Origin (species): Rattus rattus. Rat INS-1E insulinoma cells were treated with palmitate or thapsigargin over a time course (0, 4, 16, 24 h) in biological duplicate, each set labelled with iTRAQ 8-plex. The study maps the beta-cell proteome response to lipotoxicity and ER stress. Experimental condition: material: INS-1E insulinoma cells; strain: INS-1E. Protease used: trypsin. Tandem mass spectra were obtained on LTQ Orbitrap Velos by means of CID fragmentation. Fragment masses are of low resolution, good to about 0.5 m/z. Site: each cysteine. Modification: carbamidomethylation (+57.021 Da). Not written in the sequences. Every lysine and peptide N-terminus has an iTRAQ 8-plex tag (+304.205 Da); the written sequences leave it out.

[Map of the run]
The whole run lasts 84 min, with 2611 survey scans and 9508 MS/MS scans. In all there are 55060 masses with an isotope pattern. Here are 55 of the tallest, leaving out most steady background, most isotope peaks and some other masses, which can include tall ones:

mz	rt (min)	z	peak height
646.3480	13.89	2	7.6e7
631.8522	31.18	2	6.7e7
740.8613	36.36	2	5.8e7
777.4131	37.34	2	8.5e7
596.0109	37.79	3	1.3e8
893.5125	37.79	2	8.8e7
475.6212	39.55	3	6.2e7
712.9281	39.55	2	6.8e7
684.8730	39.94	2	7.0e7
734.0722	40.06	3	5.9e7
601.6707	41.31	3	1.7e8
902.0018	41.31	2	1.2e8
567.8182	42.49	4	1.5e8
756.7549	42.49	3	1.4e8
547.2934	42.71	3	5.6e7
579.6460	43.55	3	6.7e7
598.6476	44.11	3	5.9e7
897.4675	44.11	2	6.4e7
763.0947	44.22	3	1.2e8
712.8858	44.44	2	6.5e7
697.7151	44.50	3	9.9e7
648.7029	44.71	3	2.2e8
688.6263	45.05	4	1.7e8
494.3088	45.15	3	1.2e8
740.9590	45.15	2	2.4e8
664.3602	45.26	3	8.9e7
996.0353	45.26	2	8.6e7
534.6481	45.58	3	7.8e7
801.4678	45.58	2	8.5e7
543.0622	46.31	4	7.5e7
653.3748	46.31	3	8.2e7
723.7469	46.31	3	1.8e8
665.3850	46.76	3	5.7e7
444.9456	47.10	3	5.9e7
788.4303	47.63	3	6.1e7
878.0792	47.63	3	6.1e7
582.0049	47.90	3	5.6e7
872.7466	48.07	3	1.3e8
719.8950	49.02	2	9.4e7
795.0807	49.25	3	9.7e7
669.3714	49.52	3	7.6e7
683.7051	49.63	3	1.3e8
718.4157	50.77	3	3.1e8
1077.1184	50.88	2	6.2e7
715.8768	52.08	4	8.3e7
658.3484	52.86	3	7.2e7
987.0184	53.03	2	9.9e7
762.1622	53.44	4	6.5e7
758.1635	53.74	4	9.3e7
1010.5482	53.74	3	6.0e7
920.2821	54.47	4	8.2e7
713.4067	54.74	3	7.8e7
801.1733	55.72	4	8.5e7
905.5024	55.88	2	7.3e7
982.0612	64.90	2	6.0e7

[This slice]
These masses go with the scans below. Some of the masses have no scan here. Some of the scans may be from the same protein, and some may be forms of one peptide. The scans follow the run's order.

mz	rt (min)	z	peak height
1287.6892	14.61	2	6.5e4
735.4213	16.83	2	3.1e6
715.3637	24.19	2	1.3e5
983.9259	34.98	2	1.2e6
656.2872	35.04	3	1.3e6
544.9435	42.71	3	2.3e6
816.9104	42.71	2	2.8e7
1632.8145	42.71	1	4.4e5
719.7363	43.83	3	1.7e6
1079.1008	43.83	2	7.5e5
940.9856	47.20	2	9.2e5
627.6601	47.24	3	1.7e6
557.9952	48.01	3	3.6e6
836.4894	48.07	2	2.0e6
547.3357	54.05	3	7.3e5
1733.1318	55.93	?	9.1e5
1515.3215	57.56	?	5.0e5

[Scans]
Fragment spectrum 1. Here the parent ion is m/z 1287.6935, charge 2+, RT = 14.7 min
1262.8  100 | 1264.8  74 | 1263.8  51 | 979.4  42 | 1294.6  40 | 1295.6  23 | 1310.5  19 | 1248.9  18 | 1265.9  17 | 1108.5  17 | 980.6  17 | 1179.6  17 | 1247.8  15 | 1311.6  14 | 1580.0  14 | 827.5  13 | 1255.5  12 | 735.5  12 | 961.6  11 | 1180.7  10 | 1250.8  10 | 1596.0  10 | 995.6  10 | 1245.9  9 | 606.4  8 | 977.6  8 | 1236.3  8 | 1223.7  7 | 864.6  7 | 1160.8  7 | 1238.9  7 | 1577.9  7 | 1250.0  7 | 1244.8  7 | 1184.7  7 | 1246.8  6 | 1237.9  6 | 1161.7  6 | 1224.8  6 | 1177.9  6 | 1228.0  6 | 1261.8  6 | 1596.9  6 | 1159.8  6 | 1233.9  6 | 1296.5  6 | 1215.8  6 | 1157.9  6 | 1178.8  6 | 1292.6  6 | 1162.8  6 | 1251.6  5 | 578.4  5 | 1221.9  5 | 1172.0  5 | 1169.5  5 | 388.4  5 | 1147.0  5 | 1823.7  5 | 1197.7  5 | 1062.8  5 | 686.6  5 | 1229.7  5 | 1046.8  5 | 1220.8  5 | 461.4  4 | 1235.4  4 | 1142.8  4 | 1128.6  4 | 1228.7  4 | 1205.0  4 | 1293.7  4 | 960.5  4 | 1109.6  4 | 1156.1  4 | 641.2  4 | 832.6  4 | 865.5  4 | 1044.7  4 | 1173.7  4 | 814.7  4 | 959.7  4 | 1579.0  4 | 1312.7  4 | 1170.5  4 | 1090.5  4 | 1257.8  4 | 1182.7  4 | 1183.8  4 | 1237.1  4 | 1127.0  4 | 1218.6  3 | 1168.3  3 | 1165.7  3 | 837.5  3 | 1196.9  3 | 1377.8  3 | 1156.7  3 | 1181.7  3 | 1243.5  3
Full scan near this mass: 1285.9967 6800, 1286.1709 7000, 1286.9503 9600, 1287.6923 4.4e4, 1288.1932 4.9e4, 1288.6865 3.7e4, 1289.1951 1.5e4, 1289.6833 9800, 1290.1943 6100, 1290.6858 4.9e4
Peak identities: nothing assigned
Call: unassigned

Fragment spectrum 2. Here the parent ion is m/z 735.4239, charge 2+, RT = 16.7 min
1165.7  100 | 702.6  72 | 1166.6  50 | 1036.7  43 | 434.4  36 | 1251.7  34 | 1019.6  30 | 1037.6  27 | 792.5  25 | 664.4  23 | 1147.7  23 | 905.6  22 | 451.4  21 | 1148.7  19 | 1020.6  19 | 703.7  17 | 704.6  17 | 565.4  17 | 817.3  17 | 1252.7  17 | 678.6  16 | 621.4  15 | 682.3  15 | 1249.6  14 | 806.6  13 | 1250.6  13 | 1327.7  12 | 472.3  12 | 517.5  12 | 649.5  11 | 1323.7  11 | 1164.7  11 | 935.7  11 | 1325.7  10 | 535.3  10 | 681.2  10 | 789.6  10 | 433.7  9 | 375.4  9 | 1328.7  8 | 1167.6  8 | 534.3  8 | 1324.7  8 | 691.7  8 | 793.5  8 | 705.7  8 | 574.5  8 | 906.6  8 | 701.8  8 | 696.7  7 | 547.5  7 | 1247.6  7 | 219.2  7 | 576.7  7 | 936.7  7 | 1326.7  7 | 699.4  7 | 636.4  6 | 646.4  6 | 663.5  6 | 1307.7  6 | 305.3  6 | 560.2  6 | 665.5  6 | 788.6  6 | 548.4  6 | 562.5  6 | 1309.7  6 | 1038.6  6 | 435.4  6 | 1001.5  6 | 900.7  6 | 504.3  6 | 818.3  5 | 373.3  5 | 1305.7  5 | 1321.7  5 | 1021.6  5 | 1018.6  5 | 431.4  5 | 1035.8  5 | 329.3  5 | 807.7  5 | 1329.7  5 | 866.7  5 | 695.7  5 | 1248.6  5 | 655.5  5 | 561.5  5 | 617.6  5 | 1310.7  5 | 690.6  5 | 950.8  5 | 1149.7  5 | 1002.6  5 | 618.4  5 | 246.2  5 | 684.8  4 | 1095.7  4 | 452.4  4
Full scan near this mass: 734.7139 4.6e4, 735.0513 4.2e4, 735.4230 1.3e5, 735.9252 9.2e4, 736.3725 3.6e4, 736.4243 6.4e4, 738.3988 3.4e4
Peak identities: 451.4 -> y1 +K, 565.4 -> y2 +N, 678.6 -> y3 +L, 806.6 -> y4 +Q, 935.7 -> y5 +E, 1036.7 -> y6 +T, 434.4 -> b1 +E, 535.3 -> b2 +T, 664.4 -> b3 +E, 792.5 -> b4 +Q, 905.6 -> b5 +L, 1019.6 -> b6 +N, 547.5 -> y2-H2O, 788.6 -> y4-H2O, 789.6 -> y4-NH3, 1018.6 -> y6-H2O, 646.4 -> b3-H2O, 1001.5 -> b6-H2O, 636.4 -> a3, 435.4 -> b1 isotope, 452.4 -> y1 isotope, 665.5 -> b3 isotope, 793.5 -> b4 isotope, 807.7 -> y4 isotope, 906.6 -> b5 isotope, 936.7 -> y5 isotope, 1020.6 -> b6 isotope, 1037.6 -> y6 isotope
Call: ETEQLNK
Est. probability: 0.45
Next best: ETEQINK - 0.45
I/L variants: identical fragment masses.
Protein: Vacuolar protein sorting-associated protein 35 (Vps35, A0A8I6AI89, Rattus norvegicus)

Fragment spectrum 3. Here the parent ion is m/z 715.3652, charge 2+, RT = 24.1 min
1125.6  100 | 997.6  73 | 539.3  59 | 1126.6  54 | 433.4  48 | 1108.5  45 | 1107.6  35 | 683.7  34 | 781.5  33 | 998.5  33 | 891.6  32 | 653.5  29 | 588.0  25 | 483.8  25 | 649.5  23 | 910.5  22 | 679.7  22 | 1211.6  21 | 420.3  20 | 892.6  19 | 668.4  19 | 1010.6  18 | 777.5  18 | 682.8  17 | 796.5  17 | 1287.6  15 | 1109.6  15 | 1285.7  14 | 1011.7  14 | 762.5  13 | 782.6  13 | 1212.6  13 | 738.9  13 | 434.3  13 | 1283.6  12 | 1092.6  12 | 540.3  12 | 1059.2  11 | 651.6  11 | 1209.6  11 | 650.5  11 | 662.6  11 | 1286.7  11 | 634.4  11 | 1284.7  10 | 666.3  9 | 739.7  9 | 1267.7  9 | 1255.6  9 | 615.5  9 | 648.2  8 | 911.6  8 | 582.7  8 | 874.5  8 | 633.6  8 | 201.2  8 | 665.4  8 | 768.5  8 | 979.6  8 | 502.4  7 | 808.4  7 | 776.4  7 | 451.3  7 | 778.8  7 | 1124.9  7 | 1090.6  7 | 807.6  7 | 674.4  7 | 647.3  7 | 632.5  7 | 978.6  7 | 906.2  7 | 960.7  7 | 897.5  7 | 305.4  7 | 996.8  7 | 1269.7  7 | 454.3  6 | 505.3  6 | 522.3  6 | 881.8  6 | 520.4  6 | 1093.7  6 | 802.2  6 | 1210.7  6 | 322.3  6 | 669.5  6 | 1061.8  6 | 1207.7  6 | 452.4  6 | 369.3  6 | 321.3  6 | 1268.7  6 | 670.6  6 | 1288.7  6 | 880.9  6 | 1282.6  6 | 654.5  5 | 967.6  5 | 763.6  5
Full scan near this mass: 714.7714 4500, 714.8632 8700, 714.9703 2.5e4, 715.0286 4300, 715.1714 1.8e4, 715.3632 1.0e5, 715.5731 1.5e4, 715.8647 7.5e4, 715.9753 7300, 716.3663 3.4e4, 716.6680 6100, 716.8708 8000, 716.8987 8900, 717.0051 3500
Peak identities: 539.3 -> y4, 668.4 -> y5 +E, 781.5 -> y6 +L, 910.5 -> y7 +E, 997.6 -> y8 +S, 433.4 -> b1 +Q, 520.4 -> b2 +S, 649.5 -> b3 +E, 762.5 -> b4 +L, 891.6 -> b5 +E, 978.6 -> b6 +S, 1092.6 -> b7 +N, 1255.6 -> b8 +Y, 321.3 -> y2-NH3, 522.3 -> y4-NH3, 979.6 -> y8-H2O, 502.4 -> b2-H2O, 632.5 -> b3-NH3, 874.5 -> b5-NH3, 960.7 -> b6-H2O, 540.3 -> y4 isotope, 650.5 -> b3 isotope, 669.5 -> y5 isotope, 763.6 -> b4 isotope, 782.6 -> y6 isotope, 892.6 -> b5 isotope, 911.6 -> y7 isotope, 998.5 -> y8 isotope, 1093.7 -> b7 isotope
Call: QSELESNYR
Est. probability: 0.99
Next best: none
Protein: Protein OS-9 (Os9, Q5RKH6, Rattus norvegicus)

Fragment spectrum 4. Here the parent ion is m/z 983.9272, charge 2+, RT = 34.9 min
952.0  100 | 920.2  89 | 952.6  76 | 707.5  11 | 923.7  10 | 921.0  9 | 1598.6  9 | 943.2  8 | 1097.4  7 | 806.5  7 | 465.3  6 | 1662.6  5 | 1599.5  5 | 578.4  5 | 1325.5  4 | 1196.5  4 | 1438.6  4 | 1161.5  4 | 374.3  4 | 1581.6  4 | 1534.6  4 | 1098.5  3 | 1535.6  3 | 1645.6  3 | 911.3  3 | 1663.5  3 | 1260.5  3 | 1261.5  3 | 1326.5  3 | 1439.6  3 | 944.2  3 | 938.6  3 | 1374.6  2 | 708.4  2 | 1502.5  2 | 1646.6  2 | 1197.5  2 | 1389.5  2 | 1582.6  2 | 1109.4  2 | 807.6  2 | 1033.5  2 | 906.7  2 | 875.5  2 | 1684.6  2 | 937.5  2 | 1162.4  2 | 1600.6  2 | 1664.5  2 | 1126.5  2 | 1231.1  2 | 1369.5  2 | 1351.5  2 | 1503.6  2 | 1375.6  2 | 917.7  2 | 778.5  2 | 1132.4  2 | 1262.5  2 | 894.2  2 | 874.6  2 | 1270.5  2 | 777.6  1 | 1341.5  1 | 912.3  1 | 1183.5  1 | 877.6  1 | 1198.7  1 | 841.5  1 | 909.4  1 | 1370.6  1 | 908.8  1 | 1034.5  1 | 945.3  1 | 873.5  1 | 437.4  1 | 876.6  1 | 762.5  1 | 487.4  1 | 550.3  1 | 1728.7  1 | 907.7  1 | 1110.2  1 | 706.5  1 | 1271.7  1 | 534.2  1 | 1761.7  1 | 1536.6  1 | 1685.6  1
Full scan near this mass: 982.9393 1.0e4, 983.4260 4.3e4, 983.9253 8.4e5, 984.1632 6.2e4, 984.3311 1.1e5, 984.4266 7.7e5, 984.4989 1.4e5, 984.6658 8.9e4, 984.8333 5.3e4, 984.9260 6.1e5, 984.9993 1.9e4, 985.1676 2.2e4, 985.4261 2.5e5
Peak identities: 1161.5 -> y9, 1260.5 -> y10 +V, 1389.5 -> y11 +E, 465.3 -> b1 +C, 578.4 -> b2 +I, 707.5 -> b3 +E, 806.5 -> b4 +V, 1645.6 -> b11, 938.6 -> a5, 708.4 -> b3 isotope, 807.6 -> b4 isotope, 1162.4 -> y9 isotope, 1261.5 -> y10 isotope, 1646.6 -> b11 isotope
Call: CIEVCCGSVM[+15.9949]EM[+15.9949]R
Est. probability: 0.90
Next best: none
Protein: Sodium/potassium-transporting ATPase subunit alpha-1 (Atp1a1, P06685, Rattus norvegicus)

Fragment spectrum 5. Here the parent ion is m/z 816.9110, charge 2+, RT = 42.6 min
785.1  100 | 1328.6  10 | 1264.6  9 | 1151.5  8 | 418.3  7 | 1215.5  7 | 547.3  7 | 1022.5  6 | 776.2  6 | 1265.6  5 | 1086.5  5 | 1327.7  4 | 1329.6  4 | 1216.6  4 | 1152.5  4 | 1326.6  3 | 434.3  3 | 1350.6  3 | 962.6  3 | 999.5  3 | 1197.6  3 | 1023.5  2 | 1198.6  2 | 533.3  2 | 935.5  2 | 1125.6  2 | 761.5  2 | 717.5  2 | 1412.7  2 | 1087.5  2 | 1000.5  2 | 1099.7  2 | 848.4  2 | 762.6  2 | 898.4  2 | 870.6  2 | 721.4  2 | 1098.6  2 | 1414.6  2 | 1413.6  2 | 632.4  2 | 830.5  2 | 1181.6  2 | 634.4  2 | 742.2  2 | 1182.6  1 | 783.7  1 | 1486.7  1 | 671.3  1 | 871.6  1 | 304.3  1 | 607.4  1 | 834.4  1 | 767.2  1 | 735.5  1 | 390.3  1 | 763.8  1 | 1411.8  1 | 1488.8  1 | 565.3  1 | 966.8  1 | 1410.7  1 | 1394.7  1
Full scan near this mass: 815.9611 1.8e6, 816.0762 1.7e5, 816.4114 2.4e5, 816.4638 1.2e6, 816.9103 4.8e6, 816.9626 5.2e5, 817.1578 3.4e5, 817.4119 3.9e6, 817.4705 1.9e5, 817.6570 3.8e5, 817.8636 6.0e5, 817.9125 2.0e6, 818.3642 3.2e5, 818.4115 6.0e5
Peak identities: 785.1 -> y6, 999.5 -> y8 +TL, 1086.5 -> y9 +S, 1215.5 -> y10 +E, 418.3 -> b1 +L, 547.3 -> b2 +E, 848.4 -> b5 +STL, 962.6 -> b6 +N, 1125.6 -> b7 +Y, 1329.6 -> b9 +GM[+15.9949], 434.3 -> y3-NH3, 1197.6 -> y10-H2O, 717.5 -> b4-H2O, 1000.5 -> y8 isotope, 1087.5 -> y9 isotope, 1198.6 -> y10-H2O isotope, 1216.6 -> y10 isotope
Call: LESTLNYGM[+15.9949]ER
Est. probability: 0.99
Next best: none
Protein: Coatomer subunit beta' (Copb2, O35142, Rattus norvegicus)

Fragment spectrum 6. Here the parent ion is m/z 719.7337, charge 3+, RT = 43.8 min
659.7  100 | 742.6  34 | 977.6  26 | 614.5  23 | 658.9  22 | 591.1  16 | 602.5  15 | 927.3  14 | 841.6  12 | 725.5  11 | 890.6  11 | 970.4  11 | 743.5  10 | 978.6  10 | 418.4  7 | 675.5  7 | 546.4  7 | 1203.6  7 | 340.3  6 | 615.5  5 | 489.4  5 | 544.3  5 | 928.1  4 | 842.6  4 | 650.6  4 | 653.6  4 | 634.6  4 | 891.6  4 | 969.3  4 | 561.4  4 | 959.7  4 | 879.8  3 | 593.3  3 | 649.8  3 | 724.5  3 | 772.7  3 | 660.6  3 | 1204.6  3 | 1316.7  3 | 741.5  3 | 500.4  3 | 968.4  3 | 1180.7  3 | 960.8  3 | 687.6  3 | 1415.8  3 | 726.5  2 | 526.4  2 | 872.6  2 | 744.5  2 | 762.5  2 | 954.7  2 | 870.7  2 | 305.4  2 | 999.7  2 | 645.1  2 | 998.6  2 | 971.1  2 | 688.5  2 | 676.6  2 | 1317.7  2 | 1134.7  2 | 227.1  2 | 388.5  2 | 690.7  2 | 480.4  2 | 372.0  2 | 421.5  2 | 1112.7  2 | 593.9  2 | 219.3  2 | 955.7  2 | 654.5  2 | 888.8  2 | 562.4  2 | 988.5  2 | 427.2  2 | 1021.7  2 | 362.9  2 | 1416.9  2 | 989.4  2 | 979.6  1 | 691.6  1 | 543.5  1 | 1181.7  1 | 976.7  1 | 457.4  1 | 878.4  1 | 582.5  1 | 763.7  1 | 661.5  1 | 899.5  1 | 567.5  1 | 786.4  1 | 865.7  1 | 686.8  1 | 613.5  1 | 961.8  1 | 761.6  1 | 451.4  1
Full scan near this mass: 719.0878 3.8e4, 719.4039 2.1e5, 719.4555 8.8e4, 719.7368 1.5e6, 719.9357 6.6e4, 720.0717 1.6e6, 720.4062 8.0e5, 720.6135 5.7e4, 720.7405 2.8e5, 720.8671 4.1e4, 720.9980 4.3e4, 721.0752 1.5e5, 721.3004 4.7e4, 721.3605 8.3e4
Peak identities: 614.5 -> y2 +KY, 742.6 -> y3 +Q, 841.6 -> y4 +V, 954.7 -> y5 +L, 1180.7 -> y7 +PE, 591.1 -> y7(2+), 634.6 -> y8(2+) +S, 870.7 -> y12(2+), 418.4 -> b1 +L, 546.4 -> b2 +Q, 675.5 -> b3 +E, 762.5 -> b4 +S, 890.6 -> b5 +Q, 977.6 -> b6 +S, 489.4 -> b6(2+), 1203.6 -> b8 +PE, 602.5 -> b8(2+), 1316.7 -> b9 +L, 658.9 -> b9(2+), 1415.8 -> b10 +V, 772.7 -> b11(2+) +Q, 724.5 -> y3-H2O, 725.5 -> y3-NH3, 872.6 -> b5-H2O, 959.7 -> b6-H2O, 615.5 -> y2 isotope, 676.6 -> b3 isotope, 726.5 -> y3-NH3 isotope, 743.5 -> y3 isotope, 763.7 -> b4 isotope, 842.6 -> y4 isotope, 891.6 -> b5 isotope, 955.7 -> y5 isotope, 960.8 -> b6-H2O isotope, 978.6 -> b6 isotope, 1181.7 -> y7 isotope, 1204.6 -> b8 isotope, 1317.7 -> b9 isotope, 1416.9 -> b10 isotope
Call: LQESQSPELVQKY
Est. probability: 0.99
Next best: none
Protein: Protein OS-9 (Os9, Q5RKH6, Rattus norvegicus)

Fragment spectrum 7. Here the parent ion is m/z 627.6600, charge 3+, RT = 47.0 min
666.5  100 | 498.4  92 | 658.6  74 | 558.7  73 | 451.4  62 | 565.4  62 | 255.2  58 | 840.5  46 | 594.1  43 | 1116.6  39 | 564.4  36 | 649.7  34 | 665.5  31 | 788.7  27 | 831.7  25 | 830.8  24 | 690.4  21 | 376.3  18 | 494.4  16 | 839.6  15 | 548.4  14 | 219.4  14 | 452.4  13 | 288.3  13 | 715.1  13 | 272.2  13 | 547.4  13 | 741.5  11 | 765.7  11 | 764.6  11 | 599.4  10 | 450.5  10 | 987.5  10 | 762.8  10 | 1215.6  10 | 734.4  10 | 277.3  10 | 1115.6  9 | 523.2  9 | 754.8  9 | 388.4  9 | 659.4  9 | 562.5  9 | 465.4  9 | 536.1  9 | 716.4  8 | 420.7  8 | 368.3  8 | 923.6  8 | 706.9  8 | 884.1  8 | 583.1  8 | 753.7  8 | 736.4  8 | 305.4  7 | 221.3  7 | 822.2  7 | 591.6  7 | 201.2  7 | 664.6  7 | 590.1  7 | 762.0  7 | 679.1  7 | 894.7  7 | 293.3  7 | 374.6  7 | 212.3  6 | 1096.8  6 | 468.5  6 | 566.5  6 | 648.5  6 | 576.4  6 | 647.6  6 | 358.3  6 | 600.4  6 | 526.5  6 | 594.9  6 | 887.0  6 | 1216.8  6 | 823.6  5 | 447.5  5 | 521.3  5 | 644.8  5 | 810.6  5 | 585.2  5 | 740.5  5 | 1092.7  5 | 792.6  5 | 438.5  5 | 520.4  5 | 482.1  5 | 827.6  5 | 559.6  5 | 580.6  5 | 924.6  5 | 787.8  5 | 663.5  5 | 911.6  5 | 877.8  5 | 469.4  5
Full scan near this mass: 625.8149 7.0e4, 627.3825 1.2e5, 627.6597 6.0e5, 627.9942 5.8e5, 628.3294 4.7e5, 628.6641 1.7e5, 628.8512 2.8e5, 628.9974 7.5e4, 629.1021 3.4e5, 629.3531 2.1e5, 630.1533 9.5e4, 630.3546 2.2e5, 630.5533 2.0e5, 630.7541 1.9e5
Peak identities: 451.4 -> y1 +K, 565.4 -> y2 +N, 666.5 -> y3 +T, 765.7 -> y4 +V, 894.7 -> y5 +E, 521.3 -> y6(2+) +M[+15.9949], 465.4 -> b1 +C, 741.5 -> b3 +EF, 840.5 -> b4 +V, 987.5 -> b5 +M[+15.9949], 494.4 -> b5(2+), 1116.6 -> b6 +E, 558.7 -> b6(2+), 1215.6 -> b7 +V, 658.6 -> b8(2+) +T, 547.4 -> y2-H2O, 548.4 -> y2-NH3, 648.5 -> y3-H2O, 576.4 -> b2-H2O, 599.4 -> b7-H2O(2+), 452.4 -> y1 isotope, 566.5 -> y2 isotope, 1216.8 -> b7 isotope
Call: CEFVM[+15.9949]EVTNK
Est. probability: 0.99
Next best: none
Protein: UTP--glucose-1-phosphate uridylyltransferase (Ugp2, A0A9K3Y8H8, Rattus norvegicus)

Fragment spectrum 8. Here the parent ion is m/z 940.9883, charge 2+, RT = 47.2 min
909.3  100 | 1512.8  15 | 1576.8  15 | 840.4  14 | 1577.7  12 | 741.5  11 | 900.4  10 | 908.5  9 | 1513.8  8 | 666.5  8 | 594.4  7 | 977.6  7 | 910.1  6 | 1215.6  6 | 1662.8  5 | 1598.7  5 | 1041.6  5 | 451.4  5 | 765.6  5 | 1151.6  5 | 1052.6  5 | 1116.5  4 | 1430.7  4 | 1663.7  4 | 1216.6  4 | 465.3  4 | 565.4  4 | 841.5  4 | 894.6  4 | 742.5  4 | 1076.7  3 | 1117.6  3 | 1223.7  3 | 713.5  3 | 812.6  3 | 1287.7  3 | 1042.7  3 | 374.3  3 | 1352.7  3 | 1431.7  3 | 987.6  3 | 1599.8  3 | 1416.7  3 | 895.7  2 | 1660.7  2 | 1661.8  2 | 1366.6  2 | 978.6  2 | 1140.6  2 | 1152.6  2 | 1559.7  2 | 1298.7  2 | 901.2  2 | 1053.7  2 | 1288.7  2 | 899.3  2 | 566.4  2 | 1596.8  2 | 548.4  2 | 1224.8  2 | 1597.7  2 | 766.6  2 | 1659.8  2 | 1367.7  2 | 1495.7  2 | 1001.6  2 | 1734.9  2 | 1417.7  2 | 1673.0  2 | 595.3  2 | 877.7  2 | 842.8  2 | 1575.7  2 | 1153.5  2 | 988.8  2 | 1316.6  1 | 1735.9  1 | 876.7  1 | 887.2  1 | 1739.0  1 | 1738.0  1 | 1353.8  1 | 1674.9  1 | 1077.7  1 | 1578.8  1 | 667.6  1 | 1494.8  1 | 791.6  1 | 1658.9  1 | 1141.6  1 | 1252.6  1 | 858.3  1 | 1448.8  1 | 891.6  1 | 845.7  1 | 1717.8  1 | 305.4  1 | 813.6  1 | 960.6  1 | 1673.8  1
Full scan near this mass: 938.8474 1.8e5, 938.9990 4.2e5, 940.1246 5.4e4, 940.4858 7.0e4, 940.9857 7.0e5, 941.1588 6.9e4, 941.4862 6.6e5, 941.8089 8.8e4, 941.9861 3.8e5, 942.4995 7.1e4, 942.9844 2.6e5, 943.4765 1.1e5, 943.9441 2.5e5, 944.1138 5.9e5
The same neutral mass as scan 7, at another charge and at about the same time. Shared peaks include that scan's b5, b6, b7, y1, y2, y3, y4 and y5.
Peak identities: 451.4 -> y1 +K, 565.4 -> y2 +N, 666.5 -> y3 +T, 765.6 -> y4 +V, 894.6 -> y5 +E, 1041.6 -> y6 +M[+15.9949], 1140.6 -> y7 +V, 1287.7 -> y8 +F, 1416.7 -> y9 +E, 465.3 -> b1 +C, 594.4 -> b2 +E, 741.5 -> b3 +F, 840.4 -> b4 +V, 987.6 -> b5 +M[+15.9949], 1116.5 -> b6 +E, 1215.6 -> b7 +V, 1430.7 -> b9 +TN, 1298.7 -> b8-H2O, 713.5 -> a3, 812.6 -> a4, 595.3 -> b2 isotope, 667.6 -> y3 isotope, 742.5 -> b3 isotope, 766.6 -> y4 isotope, 841.5 -> b4 isotope, 895.7 -> y5 isotope, 1042.7 -> y6 isotope, 1117.6 -> b6 isotope, 1141.6 -> y7 isotope, 1216.6 -> b7 isotope, 1288.7 -> y8 isotope, 1417.7 -> y9 isotope, 1431.7 -> b9 isotope
Call: CEFVM[+15.9949]EVTNK
Est. probability: 0.99
Next best: none
Protein: UTP--glucose-1-phosphate uridylyltransferase (Ugp2, A0A9K3Y8H8, Rattus norvegicus)

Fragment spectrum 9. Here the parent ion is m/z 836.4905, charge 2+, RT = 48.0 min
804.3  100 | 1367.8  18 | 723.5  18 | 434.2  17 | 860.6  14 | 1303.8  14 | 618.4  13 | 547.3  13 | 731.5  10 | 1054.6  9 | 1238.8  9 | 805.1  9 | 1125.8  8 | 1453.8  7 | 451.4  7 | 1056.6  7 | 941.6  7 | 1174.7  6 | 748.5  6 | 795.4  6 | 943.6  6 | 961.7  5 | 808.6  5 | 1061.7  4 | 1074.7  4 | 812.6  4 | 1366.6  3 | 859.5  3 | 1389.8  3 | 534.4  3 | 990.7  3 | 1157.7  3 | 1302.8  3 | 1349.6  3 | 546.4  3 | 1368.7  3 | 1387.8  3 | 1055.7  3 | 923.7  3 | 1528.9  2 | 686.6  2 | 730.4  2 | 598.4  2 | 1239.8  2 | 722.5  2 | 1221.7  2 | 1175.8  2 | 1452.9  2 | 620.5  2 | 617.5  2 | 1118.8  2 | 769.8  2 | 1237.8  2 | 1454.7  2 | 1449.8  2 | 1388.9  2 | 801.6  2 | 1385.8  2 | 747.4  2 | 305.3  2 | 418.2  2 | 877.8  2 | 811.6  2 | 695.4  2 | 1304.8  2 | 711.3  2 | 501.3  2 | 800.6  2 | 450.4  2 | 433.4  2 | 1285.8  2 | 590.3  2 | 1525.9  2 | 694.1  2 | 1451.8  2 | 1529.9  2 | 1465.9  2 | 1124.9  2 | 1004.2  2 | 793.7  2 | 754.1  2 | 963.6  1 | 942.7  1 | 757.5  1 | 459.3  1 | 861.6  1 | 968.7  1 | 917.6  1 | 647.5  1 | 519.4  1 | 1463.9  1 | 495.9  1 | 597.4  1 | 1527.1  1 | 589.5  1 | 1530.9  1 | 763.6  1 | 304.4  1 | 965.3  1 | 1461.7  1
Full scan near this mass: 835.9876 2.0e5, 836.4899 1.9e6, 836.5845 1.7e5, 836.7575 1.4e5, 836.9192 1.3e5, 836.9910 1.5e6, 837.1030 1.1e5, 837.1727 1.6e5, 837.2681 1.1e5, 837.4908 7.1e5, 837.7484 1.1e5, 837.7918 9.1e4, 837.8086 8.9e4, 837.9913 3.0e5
Peak identities: 451.4 -> y1 +K, 598.4 -> y2 +M[+15.9949], 812.6 -> y4 +TL, 941.6 -> y5 +E, 1054.6 -> y6 +L, 1125.8 -> y7 +A, 1238.8 -> y8 +L, 434.2 -> b1 +E, 547.3 -> b2 +L, 618.4 -> b3 +A, 731.5 -> b4 +L, 860.6 -> b5 +E, 961.7 -> b6 +T, 1074.7 -> b7 +L, 1221.7 -> b8 +M[+15.9949], 795.4 -> y4-NH3, 943.6 -> b6-H2O, 1056.6 -> b7-H2O, 861.6 -> b5 isotope, 942.7 -> y5 isotope, 1055.7 -> y6 isotope, 1239.8 -> y8 isotope
Call: ELALETLM[+15.9949]K
Est. probability: 0.99
Next best: none
Protein: Nucleolar complex protein 4 homolog (Noc4l, Q5I0I8, Rattus norvegicus)

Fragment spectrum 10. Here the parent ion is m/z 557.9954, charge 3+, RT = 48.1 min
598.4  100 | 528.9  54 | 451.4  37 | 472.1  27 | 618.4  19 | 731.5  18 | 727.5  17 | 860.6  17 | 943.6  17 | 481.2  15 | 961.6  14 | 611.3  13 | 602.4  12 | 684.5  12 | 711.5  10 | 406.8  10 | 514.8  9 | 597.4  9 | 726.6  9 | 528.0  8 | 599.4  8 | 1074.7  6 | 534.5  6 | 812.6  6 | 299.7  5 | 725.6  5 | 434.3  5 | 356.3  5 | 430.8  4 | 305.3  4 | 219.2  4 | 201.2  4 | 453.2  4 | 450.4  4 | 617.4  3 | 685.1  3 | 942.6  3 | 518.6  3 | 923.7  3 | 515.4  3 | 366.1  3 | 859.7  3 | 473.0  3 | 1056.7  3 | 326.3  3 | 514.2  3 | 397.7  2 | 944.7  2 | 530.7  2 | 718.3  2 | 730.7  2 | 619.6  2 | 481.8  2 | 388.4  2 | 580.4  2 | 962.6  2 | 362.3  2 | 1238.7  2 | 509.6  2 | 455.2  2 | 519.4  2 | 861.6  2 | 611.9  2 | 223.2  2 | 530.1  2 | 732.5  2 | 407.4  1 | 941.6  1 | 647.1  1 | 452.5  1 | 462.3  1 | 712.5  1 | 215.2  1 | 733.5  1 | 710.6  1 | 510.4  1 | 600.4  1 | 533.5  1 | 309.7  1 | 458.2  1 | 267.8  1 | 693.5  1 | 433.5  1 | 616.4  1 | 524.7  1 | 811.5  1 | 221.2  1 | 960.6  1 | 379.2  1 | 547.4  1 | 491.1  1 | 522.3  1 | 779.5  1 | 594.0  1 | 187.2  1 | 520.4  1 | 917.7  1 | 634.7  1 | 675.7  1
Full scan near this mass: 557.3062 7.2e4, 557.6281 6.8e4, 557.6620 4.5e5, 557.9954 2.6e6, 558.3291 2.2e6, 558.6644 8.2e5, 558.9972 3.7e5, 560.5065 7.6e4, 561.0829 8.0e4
Same neutral mass as scan 9, in a different charge state and at about the same time. Recurring here: that scan's b3, b4, b5, b6, b7, y1, y2 and y4.
Peak identities: 451.4 -> y1 +K, 598.4 -> y2 +M[+15.9949], 299.7 -> y2(2+), 711.5 -> y3 +L, 356.3 -> y3(2+), 812.6 -> y4 +T, 406.8 -> y4(2+), 528.0 -> y6(2+) +LE, 618.4 -> b3 +ELA, 731.5 -> b4 +L, 860.6 -> b5 +E, 430.8 -> b5(2+), 961.6 -> b6 +T, 481.2 -> b6(2+), 1074.7 -> b7 +L, 943.6 -> b6-H2O, 1056.7 -> b7-H2O, 528.9 -> b7-H2O(2+), 602.4 -> b8-H2O(2+), 611.3 -> b8(2+) or y8-H2O(2+), 452.5 -> y1 isotope, 599.4 -> y2 isotope, 619.6 -> b3 isotope, 712.5 -> y3 isotope, 732.5 -> b4 isotope, 861.6 -> b5 isotope, 944.7 -> b6-H2O isotope, 962.6 -> b6 isotope
Call: ELALETLM[+15.9949]K
Est. probability: 0.99
Next best: none
Protein: Nucleolar complex protein 4 homolog (Noc4l, Q5I0I8, Rattus norvegicus)

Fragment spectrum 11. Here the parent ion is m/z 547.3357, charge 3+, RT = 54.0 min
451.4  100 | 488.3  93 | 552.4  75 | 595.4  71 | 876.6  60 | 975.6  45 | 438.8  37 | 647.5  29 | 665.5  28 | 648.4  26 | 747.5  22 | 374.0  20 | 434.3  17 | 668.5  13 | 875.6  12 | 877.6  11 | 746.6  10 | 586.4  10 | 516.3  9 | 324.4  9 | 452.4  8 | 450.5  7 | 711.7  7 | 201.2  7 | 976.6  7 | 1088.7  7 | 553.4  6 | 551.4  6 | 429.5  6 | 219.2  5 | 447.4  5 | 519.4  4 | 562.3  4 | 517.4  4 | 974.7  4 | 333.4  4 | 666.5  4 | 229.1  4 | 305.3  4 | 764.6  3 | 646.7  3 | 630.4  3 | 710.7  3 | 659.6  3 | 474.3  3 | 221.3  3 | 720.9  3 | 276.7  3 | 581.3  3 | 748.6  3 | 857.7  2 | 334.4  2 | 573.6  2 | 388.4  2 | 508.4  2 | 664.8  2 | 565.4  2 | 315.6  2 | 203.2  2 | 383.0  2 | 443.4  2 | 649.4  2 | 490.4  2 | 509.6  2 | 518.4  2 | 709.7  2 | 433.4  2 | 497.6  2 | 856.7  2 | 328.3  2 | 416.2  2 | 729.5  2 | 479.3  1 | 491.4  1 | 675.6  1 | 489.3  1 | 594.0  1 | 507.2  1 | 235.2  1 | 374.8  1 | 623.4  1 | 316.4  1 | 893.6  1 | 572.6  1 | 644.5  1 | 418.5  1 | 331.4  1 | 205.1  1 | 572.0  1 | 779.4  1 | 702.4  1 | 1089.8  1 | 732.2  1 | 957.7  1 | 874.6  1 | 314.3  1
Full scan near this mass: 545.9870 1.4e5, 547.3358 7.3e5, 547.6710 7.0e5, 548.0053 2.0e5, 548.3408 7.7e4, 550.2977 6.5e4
Peak identities: 451.4 -> y1 +K, 552.4 -> y2 +T, 665.5 -> y3 +L, 333.4 -> y3(2+), 764.6 -> y4 +V, 447.4 -> y5(2+) +E, 434.3 -> b1 +E, 747.5 -> b4 +TLV, 876.6 -> b5 +E, 438.8 -> b5(2+), 975.6 -> b6 +V, 488.3 -> b6(2+), 1088.7 -> b7 +L, 595.4 -> b8(2+) +T, 647.5 -> y3-H2O, 746.6 -> y4-H2O, 875.6 -> y5-H2O, 974.7 -> y6-H2O, 630.4 -> b3-H2O, 586.4 -> b8-H2O(2+), 374.0 -> y4-H2O(2+) or b4(2+), 452.4 -> y1 isotope, 666.5 -> y3 isotope, 748.6 -> b4 isotope, 877.6 -> b5 isotope, 976.6 -> b6 isotope, 1089.8 -> b7 isotope
Call: ETLVEVLTK
Est. probability: 0.90
Next best: none
Protein: Unconventional myosin-IXb (Myo9b, Q63358, Rattus norvegicus)

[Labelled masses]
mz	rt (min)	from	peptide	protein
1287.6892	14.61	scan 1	unknown	-
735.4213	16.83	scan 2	ETEQLNK (I or L uncertain)	Vps35
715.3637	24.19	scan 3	QSELESNYR	Os9
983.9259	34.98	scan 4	CIEVCCGSVM[+15.9949]EM[+15.9949]R	Atp1a1
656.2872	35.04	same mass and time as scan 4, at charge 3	CIEVCCGSVM[+15.9949]EM[+15.9949]R	Atp1a1
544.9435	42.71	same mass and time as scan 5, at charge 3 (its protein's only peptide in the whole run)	LESTLNYGM[+15.9949]ER	Copb2 (rests on one peptide)
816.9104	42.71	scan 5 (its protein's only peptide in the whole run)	LESTLNYGM[+15.9949]ER	Copb2 (rests on one peptide)
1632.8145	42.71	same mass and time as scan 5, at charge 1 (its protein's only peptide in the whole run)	LESTLNYGM[+15.9949]ER	Copb2 (rests on one peptide)
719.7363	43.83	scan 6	LQESQSPELVQKY	Os9
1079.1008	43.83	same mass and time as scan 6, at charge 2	LQESQSPELVQKY	Os9
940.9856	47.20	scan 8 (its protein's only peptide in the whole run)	CEFVM[+15.9949]EVTNK	Ugp2 (rests on one peptide)
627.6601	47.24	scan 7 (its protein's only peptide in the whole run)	CEFVM[+15.9949]EVTNK	Ugp2 (rests on one peptide)
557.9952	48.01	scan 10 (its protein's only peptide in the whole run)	ELALETLM[+15.9949]K	Noc4l (rests on one peptide)
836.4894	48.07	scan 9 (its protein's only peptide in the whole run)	ELALETLM[+15.9949]K	Noc4l (rests on one peptide)
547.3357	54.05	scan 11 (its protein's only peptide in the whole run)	ETLVEVLTK	Myo9b (rests on one peptide)
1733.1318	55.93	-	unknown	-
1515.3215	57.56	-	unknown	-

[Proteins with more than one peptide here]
- Scans 3 and 6: 2 peptides of Protein OS-9 (Os9, Q5RKH6, Rattus norvegicus). These scans cover residues 503-515 and 639-647 of its 666 residues.